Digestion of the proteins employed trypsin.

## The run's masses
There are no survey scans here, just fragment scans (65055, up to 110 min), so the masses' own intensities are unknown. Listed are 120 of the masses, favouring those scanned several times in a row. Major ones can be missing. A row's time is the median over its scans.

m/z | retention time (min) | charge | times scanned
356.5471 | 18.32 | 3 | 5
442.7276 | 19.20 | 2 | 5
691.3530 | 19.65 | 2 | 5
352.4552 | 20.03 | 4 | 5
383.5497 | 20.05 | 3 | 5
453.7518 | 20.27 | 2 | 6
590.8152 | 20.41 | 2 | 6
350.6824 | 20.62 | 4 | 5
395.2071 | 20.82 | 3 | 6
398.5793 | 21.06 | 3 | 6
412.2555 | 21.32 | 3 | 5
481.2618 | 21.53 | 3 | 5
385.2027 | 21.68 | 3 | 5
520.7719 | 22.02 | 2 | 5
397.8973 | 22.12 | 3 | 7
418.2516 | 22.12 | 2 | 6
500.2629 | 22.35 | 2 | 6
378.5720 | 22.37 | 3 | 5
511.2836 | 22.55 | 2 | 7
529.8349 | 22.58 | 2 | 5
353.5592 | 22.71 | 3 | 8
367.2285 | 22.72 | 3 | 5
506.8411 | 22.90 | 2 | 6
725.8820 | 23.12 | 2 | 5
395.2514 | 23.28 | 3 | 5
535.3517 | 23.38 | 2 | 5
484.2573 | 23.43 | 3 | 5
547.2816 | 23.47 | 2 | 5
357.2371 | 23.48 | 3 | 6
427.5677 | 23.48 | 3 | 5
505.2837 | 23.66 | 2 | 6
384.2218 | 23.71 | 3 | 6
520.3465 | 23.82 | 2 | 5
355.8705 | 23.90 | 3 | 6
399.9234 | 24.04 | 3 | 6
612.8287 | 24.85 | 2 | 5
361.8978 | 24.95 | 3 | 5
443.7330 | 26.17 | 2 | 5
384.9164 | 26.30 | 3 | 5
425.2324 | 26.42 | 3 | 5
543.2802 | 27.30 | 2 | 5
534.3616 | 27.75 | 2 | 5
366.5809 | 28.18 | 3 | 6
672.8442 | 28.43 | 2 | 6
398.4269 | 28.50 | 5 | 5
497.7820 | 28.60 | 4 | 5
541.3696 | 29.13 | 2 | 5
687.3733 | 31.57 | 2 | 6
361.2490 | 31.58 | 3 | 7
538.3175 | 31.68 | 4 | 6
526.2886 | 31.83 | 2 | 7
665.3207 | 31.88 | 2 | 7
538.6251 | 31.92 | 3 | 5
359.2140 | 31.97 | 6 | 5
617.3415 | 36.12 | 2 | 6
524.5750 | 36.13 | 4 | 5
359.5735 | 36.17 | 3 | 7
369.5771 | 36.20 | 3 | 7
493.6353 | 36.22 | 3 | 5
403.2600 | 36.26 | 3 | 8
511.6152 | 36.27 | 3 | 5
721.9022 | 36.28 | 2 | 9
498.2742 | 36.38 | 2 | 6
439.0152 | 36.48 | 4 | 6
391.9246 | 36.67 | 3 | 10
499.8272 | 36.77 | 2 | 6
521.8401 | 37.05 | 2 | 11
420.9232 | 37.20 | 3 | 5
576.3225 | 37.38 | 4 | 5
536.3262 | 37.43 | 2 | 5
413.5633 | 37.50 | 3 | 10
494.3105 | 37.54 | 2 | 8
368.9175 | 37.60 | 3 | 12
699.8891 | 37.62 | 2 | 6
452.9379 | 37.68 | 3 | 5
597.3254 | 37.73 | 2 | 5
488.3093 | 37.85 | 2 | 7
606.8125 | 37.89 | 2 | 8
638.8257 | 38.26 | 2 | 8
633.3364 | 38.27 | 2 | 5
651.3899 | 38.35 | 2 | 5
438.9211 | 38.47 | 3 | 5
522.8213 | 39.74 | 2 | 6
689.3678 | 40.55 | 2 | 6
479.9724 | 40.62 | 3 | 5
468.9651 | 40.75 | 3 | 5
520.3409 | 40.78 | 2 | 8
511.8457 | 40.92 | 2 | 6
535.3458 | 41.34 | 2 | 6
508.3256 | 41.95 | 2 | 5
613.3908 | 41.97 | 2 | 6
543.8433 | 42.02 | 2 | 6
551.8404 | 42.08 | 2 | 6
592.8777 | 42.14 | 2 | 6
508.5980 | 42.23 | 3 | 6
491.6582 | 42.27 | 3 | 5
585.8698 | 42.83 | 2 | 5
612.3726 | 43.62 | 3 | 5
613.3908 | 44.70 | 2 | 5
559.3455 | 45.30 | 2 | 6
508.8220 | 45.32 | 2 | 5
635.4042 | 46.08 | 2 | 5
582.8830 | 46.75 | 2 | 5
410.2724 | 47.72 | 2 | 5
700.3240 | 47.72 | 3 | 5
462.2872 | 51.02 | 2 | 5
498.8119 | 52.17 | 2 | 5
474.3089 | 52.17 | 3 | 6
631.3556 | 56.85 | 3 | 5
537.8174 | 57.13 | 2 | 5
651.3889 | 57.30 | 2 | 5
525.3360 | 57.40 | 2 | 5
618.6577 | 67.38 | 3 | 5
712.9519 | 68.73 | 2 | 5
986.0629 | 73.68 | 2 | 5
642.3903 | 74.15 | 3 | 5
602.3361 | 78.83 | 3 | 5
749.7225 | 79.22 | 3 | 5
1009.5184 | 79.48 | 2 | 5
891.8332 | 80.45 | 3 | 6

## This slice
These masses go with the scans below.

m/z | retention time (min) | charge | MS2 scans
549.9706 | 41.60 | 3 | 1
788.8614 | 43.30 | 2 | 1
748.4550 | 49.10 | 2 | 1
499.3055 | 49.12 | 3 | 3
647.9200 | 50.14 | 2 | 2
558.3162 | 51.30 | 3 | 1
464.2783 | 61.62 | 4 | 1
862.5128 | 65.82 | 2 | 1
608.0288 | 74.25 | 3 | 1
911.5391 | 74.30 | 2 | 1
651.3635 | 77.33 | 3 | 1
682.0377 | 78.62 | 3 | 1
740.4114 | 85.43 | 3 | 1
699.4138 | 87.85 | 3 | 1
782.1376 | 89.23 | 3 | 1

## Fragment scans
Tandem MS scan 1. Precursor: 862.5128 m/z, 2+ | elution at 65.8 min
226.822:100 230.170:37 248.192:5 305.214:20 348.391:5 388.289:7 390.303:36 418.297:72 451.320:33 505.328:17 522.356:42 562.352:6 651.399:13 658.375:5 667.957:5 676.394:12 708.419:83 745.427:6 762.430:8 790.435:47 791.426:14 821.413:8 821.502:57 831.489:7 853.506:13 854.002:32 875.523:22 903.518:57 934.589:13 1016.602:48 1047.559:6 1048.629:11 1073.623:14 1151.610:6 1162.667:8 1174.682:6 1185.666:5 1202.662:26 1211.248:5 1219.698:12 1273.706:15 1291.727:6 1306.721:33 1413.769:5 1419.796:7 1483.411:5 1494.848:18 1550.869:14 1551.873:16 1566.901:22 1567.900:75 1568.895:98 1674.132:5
Sequence: [TMTpro]-ISGNNILGEAK[TMTpro], secure
Ion assignments:
| m/z | ion |
|---|---|
| 708.419 | y4 |
| 418.297 | b1 |
| 903.518 | b6 |
| 821.502 | y5 |
| 1016.602 | b7 |
| 790.435 | b5 |
| 522.356 | y2 |
| 390.303 | a1 |
| 1306.721 | y10 |
| 451.320 | y1 |
| 854.002 | precursor-NH3++ |
| 1202.662 | b9 |
| 875.523 | a6 |
| 305.214 | intact tag |
| 505.328 | b2 |
| 1273.706 | b10 |
| 1073.623 | b8 |
| 934.589 | y6 |
| 853.506 | precursor-H2O++ |
| 651.399 | y3 |
| 676.394 | b4 |
| 1219.698 | y9 |
| 1048.629 | y7 |
| 1162.667 | y8 |
| 562.352 | b3 |
| 658.375 | b4-H2O |

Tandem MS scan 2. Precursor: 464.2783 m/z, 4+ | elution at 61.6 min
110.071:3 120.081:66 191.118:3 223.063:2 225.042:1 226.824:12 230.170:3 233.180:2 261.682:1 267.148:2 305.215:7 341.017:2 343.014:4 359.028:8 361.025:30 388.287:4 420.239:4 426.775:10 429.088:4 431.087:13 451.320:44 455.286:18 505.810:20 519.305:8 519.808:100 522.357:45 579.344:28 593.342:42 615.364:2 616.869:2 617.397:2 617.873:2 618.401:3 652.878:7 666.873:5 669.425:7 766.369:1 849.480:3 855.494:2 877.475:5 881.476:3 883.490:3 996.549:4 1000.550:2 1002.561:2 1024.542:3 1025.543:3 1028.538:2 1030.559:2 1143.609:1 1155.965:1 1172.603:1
Sequence: [TMTpro]-DK[TMTpro]GEFFAK[TMTpro], secure
Ion assignments:
| m/z | ion |
|---|---|
| 519.808 | b4++ |
| 120.081 | imm. F |
| 522.357 | y2 |
| 451.320 | y1 |
| 593.342 | b5++ |
| 455.286 | b3++ |
| 426.775 | b2++ |
| 669.425 | y3 |
| 305.215 | intact tag |
| 666.873 | b6++ |
| 420.239 | b1 |
| 1002.561 | y6 |
| 261.682 | y2++ |

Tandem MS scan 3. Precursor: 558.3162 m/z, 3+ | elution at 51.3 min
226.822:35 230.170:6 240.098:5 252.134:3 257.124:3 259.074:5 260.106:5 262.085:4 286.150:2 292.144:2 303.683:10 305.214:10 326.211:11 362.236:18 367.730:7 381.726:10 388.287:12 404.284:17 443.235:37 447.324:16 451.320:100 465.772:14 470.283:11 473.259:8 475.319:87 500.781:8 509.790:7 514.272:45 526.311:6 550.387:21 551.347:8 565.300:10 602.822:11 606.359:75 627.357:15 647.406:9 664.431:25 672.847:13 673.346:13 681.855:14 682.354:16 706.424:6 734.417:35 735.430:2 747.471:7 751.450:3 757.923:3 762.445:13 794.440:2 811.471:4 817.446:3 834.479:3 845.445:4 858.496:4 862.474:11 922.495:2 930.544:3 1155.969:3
Sequence: [TMTpro]-GIMQQM[Oxidation]NVK[TMTpro], secure
Ion assignments:
| m/z | ion |
|---|---|
| 451.320 | y1 |
| 475.319 | b2 |
| 606.359 | b3 |
| 734.417 | b4 |
| 664.431 | y3 |
| 550.387 | y2 |
| 362.236 | b1 |
| 447.324 | a2 |
| 862.474 | b5 |
| 305.214 | intact tag |
| 647.406 | y3-NH3 |
| 747.471 | y4-CH4SO |
| 706.424 | a4 |
| 260.106 | int MQ |
| 262.085 | int M[Oxidation]N |
| 845.445 | b5-NH3 |
| 811.471 | y4 |
| 834.479 | a5 |
| 257.124 | int QQ |
| 794.440 | y4-NH3 |
| 922.495 | y5-NH3 |

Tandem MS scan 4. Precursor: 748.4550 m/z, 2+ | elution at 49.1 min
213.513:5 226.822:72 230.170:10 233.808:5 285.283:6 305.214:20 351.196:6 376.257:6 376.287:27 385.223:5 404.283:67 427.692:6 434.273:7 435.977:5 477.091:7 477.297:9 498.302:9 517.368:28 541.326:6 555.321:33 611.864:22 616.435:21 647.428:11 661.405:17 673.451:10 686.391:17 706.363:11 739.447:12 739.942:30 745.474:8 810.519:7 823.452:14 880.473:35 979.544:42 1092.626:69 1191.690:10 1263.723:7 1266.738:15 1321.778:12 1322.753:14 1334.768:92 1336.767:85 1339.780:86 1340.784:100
Sequence: [TMTpro]-VIVGHGQNLVR, secure
Ion assignments:
| m/z | ion |
|---|---|
| 1092.626 | y10 |
| 404.283 | b1 |
| 979.544 | y9 |
| 880.473 | y8 |
| 555.321 | b8++ |
| 739.942 | precursor-NH3++ |
| 517.368 | b2 |
| 376.287 | a1 |
| 611.864 | b9++ |
| 616.435 | b3 |
| 305.214 | intact tag |
| 661.405 | b10++ |
| 686.391 | y6 |
| 823.452 | y7 |
| 1321.778 | b10 |
| 739.447 | precursor-H2O++ |
| 673.451 | b4 |
| 498.302 | b7++ |
| 434.273 | b6++ |
| 810.519 | b5 |

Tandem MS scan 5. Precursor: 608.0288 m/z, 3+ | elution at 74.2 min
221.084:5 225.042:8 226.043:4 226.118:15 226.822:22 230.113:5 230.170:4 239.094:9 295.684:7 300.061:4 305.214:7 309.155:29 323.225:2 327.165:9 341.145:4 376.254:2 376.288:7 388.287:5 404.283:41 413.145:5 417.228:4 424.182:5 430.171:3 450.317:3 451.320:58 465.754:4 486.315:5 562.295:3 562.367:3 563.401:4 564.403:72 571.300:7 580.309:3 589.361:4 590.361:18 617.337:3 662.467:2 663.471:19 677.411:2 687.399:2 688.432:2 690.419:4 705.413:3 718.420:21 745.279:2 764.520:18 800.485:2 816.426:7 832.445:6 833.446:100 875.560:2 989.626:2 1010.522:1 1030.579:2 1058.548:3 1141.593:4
Sequence: [TMTpro]-VWQDPQTVLK[TMTpro], secure
Ion assignments:
| m/z | ion |
|---|---|
| 833.446 | b4 |
| 564.403 | y2 |
| 451.320 | y1 |
| 404.283 | b1 |
| 309.155 | int PQT-H2O |
| 718.420 | b3 |
| 663.471 | y3 |
| 764.520 | y4 |
| 590.361 | b2 |
| 226.118 | int PQ |
| 327.165 | int PQT |
| 305.214 | intact tag |
| 376.288 | a1 |
| 816.426 | b4-NH3 |
| 486.315 | y6-H2O++ |
| 230.113 | int QT |
| 1141.593 | b7-H2O |
| 690.419 | a3 |
| 341.145 | int QDP |
| 430.171 | int WQD |
| 1058.548 | b6 |
| 562.367 | a2 |
| 989.626 | y6 |

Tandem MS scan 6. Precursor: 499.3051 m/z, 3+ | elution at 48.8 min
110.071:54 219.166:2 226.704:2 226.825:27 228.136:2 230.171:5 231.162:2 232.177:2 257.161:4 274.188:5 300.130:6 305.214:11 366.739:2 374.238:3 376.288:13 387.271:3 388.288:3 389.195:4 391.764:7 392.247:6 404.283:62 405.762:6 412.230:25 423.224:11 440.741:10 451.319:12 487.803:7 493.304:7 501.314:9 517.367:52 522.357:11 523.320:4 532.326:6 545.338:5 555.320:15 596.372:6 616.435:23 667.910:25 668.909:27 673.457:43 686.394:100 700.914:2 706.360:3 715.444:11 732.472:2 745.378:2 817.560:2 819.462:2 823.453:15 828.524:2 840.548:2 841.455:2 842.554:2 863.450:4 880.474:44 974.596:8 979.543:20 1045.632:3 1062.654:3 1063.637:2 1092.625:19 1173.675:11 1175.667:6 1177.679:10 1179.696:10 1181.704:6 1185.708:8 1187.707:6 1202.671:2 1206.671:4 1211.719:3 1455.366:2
The same neutral mass as scan 4, at another charge and at about the same time. Shared peaks include scan 4's b3, b4, b8++, y6, y7, y8, y9 and y10.
Sequence: [TMTpro]-VIVGHGQNLVR, secure
Ion assignments:
| m/z | ion |
|---|---|
| 686.394 | y6 |
| 404.283 | b1 |
| 110.071 | imm. H |
| 517.367 | b2 |
| 880.474 | y8 |
| 673.457 | b4 |
| 412.230 | y7++ |
| 616.435 | b3 |
| 979.543 | y9 |
| 1092.625 | y10 |
| 555.320 | b8++ |
| 823.453 | y7 |
| 376.288 | a1 |
| 305.214 | intact tag |
| 440.741 | y8++ |
| 501.314 | y4 |
| 493.304 | precursor-H2O+++ |
| 405.762 | b5++ |
| 300.130 | int GQN |
| 274.188 | y2 |
| 257.161 | y2-NH3 |
| 863.450 | y8-NH3 |
| 387.271 | y3 |
| 228.136 | int NL |

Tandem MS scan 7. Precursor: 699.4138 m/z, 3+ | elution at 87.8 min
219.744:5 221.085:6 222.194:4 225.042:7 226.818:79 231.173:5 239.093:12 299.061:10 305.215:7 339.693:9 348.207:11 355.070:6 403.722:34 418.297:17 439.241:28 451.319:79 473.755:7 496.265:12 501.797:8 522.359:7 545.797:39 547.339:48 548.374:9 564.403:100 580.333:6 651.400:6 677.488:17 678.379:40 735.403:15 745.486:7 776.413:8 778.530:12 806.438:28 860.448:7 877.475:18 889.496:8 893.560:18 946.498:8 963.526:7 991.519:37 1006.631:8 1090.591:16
Sequence: [TMTpro]-IEMQANVIDTLIK[TMTpro], secure
Ion assignments:
| m/z | ion |
|---|---|
| 564.403 | y2 |
| 451.319 | y1 |
| 547.339 | b2 |
| 678.379 | b3 |
| 991.519 | b6 |
| 806.438 | b4 |
| 877.475 | b5 |
| 893.560 | y5 |
| 677.488 | y3 |
| 418.297 | b1 |
| 1090.591 | b7 |
| 778.530 | y4 |
| 963.526 | a6 |
| 305.215 | intact tag |
| 860.448 | b5-NH3 |

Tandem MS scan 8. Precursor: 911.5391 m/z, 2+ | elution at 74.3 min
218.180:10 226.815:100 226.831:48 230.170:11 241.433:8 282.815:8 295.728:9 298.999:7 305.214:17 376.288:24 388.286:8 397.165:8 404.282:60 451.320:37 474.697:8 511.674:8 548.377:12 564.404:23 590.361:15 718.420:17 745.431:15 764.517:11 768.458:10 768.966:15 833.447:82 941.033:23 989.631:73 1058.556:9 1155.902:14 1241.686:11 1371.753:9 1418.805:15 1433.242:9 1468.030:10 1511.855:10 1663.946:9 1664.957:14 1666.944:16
The same neutral mass as scan 5, at another charge and at about the same time. The peaks in common include that scan's b2, b3, b4, b6, y1, y2, y4 and y6.
Sequence: [TMTpro]-VWQDPQTVLK[TMTpro], secure
Ion assignments:
| m/z | ion |
|---|---|
| 833.447 | b4 |
| 989.631 | y6 |
| 404.282 | b1 |
| 451.320 | y1 |
| 376.288 | a1 |
| 564.404 | y2 |
| 718.420 | b3 |
| 305.214 | intact tag |
| 1418.805 | y9 |
| 590.361 | b2 |
| 764.517 | y4 |
| 1371.753 | b9 |
| 1058.556 | b6 |

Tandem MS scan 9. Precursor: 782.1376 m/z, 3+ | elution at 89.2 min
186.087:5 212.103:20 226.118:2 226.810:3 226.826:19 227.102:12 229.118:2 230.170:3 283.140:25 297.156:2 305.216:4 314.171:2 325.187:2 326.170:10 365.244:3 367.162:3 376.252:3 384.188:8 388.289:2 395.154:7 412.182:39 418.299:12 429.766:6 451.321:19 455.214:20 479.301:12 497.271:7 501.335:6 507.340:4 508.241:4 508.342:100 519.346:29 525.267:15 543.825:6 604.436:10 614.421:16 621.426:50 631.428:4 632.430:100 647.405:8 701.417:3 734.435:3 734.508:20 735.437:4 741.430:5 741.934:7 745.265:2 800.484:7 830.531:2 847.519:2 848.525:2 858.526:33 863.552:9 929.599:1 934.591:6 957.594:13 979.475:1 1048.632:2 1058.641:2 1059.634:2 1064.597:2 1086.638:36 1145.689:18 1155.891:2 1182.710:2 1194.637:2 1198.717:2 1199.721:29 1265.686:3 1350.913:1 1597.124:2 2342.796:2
Sequence: [TMTpro]-LTIPEVELPNAELLGK[TMTpro], secure
Ion assignments:
| m/z | ion |
|---|---|
| 632.430 | b3 |
| 508.342 | y2 |
| 621.426 | y3 |
| 412.182 | int PNAE |
| 1086.638 | b7 |
| 858.526 | b5 |
| 1199.721 | b8 |
| 519.346 | b2 |
| 283.140 | int PNA |
| 212.103 | int PN |
| 734.508 | y4 |
| 455.214 | int PEVE |
| 451.321 | y1 |
| 1145.689 | y8 |
| 614.421 | b3-H2O |
| 525.267 | int PNAEL |
| 957.594 | b6 |
| 418.299 | b1 |
| 227.102 | int PE |
| 604.436 | a3 |
| 326.170 | int PEV |
| 863.552 | y5 |
| 501.335 | b2-H2O |
| 934.591 | y6 |
| 186.087 | int NA |
| 735.437 | y11-NH3++ |
| 305.216 | intact tag |
| 314.171 | int AEL |
| 325.187 | int LPN |
| 1048.632 | y7 |
| 229.118 | int EV |
| 830.531 | a5 |
| 1058.641 | a7 |
| 929.599 | a6 |

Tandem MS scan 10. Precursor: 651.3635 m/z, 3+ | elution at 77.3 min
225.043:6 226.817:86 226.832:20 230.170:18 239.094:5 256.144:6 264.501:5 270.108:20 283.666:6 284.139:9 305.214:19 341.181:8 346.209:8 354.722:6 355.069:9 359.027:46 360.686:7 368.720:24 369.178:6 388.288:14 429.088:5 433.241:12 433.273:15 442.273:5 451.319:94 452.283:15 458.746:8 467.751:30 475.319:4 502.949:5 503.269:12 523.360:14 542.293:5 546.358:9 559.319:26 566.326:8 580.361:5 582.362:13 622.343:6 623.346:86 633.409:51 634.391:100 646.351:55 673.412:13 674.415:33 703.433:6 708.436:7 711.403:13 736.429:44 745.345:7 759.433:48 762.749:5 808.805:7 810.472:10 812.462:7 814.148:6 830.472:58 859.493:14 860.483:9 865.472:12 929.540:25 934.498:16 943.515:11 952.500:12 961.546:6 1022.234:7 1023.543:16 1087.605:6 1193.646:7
Sequence: [TMTpro]-FNGLESAVAISPTSVR, secure
Ion assignments:
| m/z | ion |
|---|---|
| 623.346 | b3 |
| 830.472 | y8 |
| 646.351 | y6 |
| 759.433 | y7 |
| 736.429 | b4 |
| 559.319 | y5 |
| 929.540 | y9 |
| 305.214 | intact tag |
| 1023.543 | b7 |
| 934.498 | b6-H2O |
| 452.283 | b1 |
| 952.500 | b6 |
| 865.472 | b5 |
| 566.326 | b2 |
| 812.462 | y8-H2O |
| 708.436 | a4 |
| 1193.646 | b9 |
| 1087.605 | y11 |
| 542.293 | y5-NH3 |

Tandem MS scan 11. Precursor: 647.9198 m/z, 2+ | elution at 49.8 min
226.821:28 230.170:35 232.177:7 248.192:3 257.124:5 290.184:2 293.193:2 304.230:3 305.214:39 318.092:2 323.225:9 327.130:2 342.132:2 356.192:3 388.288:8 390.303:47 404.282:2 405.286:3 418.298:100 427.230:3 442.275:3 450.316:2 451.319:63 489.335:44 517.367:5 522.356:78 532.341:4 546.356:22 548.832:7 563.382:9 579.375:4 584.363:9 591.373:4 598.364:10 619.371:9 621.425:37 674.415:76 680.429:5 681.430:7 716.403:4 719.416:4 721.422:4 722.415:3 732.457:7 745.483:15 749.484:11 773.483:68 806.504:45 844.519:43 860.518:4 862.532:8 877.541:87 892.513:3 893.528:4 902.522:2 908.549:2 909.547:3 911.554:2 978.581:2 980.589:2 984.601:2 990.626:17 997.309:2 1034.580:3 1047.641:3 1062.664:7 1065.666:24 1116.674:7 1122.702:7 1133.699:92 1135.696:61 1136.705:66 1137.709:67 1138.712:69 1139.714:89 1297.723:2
Sequence: [TMTpro]-IAGQVAK[TMTpro], secure
Ion assignments:
| m/z | ion |
|---|---|
| 418.298 | b1 |
| 877.541 | y6 |
| 522.356 | y2 |
| 674.415 | b4 |
| 773.483 | b5 |
| 451.319 | y1 |
| 390.303 | a1 |
| 806.504 | y5 |
| 489.335 | b2 |
| 844.519 | b6 |
| 305.214 | intact tag |
| 621.425 | y3 |
| 546.356 | b3 |
| 745.483 | a5 |
| 749.484 | y4 |
| 732.457 | y4-NH3 |
| 257.124 | int AGQ |
| 860.518 | y6-NH3 |
| 356.192 | int AGQV |

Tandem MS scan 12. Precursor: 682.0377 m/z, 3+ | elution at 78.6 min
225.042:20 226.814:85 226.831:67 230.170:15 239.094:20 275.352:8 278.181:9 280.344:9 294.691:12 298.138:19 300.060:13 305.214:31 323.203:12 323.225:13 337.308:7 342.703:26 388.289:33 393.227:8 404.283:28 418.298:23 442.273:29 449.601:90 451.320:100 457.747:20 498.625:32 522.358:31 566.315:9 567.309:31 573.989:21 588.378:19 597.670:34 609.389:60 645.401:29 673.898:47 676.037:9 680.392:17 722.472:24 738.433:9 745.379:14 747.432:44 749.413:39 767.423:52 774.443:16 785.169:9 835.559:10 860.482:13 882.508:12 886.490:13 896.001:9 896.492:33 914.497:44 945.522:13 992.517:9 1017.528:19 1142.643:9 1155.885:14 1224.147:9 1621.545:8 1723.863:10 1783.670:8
Sequence: [TMTpro]-FDLSFINEEGHK[TMTpro], secure
Ion assignments:
| m/z | ion |
|---|---|
| 451.320 | y1 |
| 767.423 | b4 |
| 914.497 | b5 |
| 749.413 | b4-H2O |
| 567.309 | b2 |
| 305.214 | intact tag |
| 645.401 | y3 |
| 1017.528 | y6 |
| 588.378 | y2 |
| 680.392 | b3 |
| 774.443 | y4 |
| 323.203 | y3++ |
| 294.691 | y2++ |
| 676.037 | precursor-H2O+++ |

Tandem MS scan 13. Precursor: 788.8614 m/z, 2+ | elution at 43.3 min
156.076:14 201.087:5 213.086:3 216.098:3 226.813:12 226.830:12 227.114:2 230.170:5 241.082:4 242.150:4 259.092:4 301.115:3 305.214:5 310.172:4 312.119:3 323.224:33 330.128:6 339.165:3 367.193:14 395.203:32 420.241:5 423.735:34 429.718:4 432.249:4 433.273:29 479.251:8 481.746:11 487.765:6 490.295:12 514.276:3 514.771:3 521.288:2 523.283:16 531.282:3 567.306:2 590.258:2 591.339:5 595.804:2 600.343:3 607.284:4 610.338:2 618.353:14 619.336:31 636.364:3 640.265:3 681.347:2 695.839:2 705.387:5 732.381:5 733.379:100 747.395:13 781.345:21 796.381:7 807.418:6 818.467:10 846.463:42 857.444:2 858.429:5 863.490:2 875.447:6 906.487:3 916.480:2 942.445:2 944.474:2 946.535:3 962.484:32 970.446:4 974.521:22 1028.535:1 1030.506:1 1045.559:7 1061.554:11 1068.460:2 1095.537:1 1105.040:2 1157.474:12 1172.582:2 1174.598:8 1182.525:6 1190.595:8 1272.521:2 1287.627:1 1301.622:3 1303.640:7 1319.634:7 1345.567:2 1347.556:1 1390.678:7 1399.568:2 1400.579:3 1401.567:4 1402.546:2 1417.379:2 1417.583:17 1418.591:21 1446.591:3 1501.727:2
Sequence: [TMTpro]-DFNDSSPDYGR, probable
Ion assignments:
| m/z | ion |
|---|---|
| 395.203 | y3 |
| 781.345 | y7 |
| 1157.474 | y10 |
| 796.381 | b4 |
| 1182.525 | b8 |
| 305.214 | intact tag |
| 420.241 | b1 |
| 970.446 | b6 |
| 607.284 | y5 |
| 681.347 | b3 |
| 567.306 | b2 |
| 1345.567 | b9 |
| 590.258 | y5-NH3 |
| 942.445 | a6 |

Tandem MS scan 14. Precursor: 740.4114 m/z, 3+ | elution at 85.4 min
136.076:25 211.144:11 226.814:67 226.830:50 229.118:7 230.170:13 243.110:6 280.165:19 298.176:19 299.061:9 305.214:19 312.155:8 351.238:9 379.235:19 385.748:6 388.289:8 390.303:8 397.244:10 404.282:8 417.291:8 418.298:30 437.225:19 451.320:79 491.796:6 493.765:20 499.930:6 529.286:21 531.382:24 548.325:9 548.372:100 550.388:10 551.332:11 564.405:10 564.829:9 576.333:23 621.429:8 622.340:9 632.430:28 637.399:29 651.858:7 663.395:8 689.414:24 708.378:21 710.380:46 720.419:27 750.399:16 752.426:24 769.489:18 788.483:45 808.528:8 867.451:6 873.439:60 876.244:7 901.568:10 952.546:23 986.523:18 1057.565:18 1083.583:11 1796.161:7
Sequence: [TMTpro]-NGSFYIALDTLGDPK[TMTpro], secure
Ion assignments:
| m/z | ion |
|---|---|
| 548.372 | y2 |
| 451.320 | y1 |
| 873.439 | b5 |
| 710.380 | b4 |
| 720.419 | y4 |
| 136.076 | imm. Y |
| 305.214 | intact tag |
| 1057.565 | b7 |
| 986.523 | b6 |
| 663.395 | y3 |

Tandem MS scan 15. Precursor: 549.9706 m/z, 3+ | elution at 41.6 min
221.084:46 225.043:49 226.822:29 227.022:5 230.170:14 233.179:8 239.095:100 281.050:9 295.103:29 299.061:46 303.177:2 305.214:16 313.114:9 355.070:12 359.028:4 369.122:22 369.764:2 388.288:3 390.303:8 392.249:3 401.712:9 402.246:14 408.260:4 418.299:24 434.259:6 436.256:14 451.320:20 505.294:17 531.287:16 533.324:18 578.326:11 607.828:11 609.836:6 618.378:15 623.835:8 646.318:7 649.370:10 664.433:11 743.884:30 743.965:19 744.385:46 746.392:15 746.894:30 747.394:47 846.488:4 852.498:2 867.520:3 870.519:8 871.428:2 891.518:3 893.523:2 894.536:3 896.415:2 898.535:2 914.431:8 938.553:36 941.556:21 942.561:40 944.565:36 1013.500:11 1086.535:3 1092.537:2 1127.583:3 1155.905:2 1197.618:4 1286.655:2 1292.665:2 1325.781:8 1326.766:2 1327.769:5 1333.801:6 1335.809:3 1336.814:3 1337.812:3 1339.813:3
Sequence: [TMTpro]-EAIVERDEVGAR, probable
Ion assignments:
| m/z | ion |
|---|---|
| 505.294 | b2 |
| 531.287 | y5 |
| 305.214 | intact tag |
| 618.378 | b3 |
| 402.246 | y4 |
| 607.828 | y11++ |
| 1013.500 | y9-NH3 |
| 401.712 | y7++ |
| 914.431 | y8-NH3 |
| 623.835 | b8++ |
| 646.318 | y6 |
| 434.259 | b1 |
| 846.488 | b5 |
| 1197.618 | y11-NH3 |
| 303.177 | y3 |

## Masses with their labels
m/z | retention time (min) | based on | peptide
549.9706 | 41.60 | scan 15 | [TMTpro]-EAIVERDEVGAR
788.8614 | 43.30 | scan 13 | [TMTpro]-DFNDSSPDYGR
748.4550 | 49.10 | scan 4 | [TMTpro]-VIVGHGQNLVR
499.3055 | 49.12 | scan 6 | [TMTpro]-VIVGHGQNLVR
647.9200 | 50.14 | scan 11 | [TMTpro]-IAGQVAK[TMTpro]
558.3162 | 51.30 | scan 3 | [TMTpro]-GIMQQM[Oxidation]NVK[TMTpro]
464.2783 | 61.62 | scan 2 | [TMTpro]-DK[TMTpro]GEFFAK[TMTpro]
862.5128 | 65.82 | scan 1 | [TMTpro]-ISGNNILGEAK[TMTpro]
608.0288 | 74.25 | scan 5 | [TMTpro]-VWQDPQTVLK[TMTpro]
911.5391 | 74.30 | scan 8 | [TMTpro]-VWQDPQTVLK[TMTpro]
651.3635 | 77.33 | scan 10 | [TMTpro]-FNGLESAVAISPTSVR
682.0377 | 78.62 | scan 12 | [TMTpro]-FDLSFINEEGHK[TMTpro]
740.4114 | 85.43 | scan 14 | [TMTpro]-NGSFYIALDTLGDPK[TMTpro]
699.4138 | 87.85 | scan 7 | [TMTpro]-IEMQANVIDTLIK[TMTpro]
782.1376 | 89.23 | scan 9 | [TMTpro]-LTIPEVELPNAELLGK[TMTpro]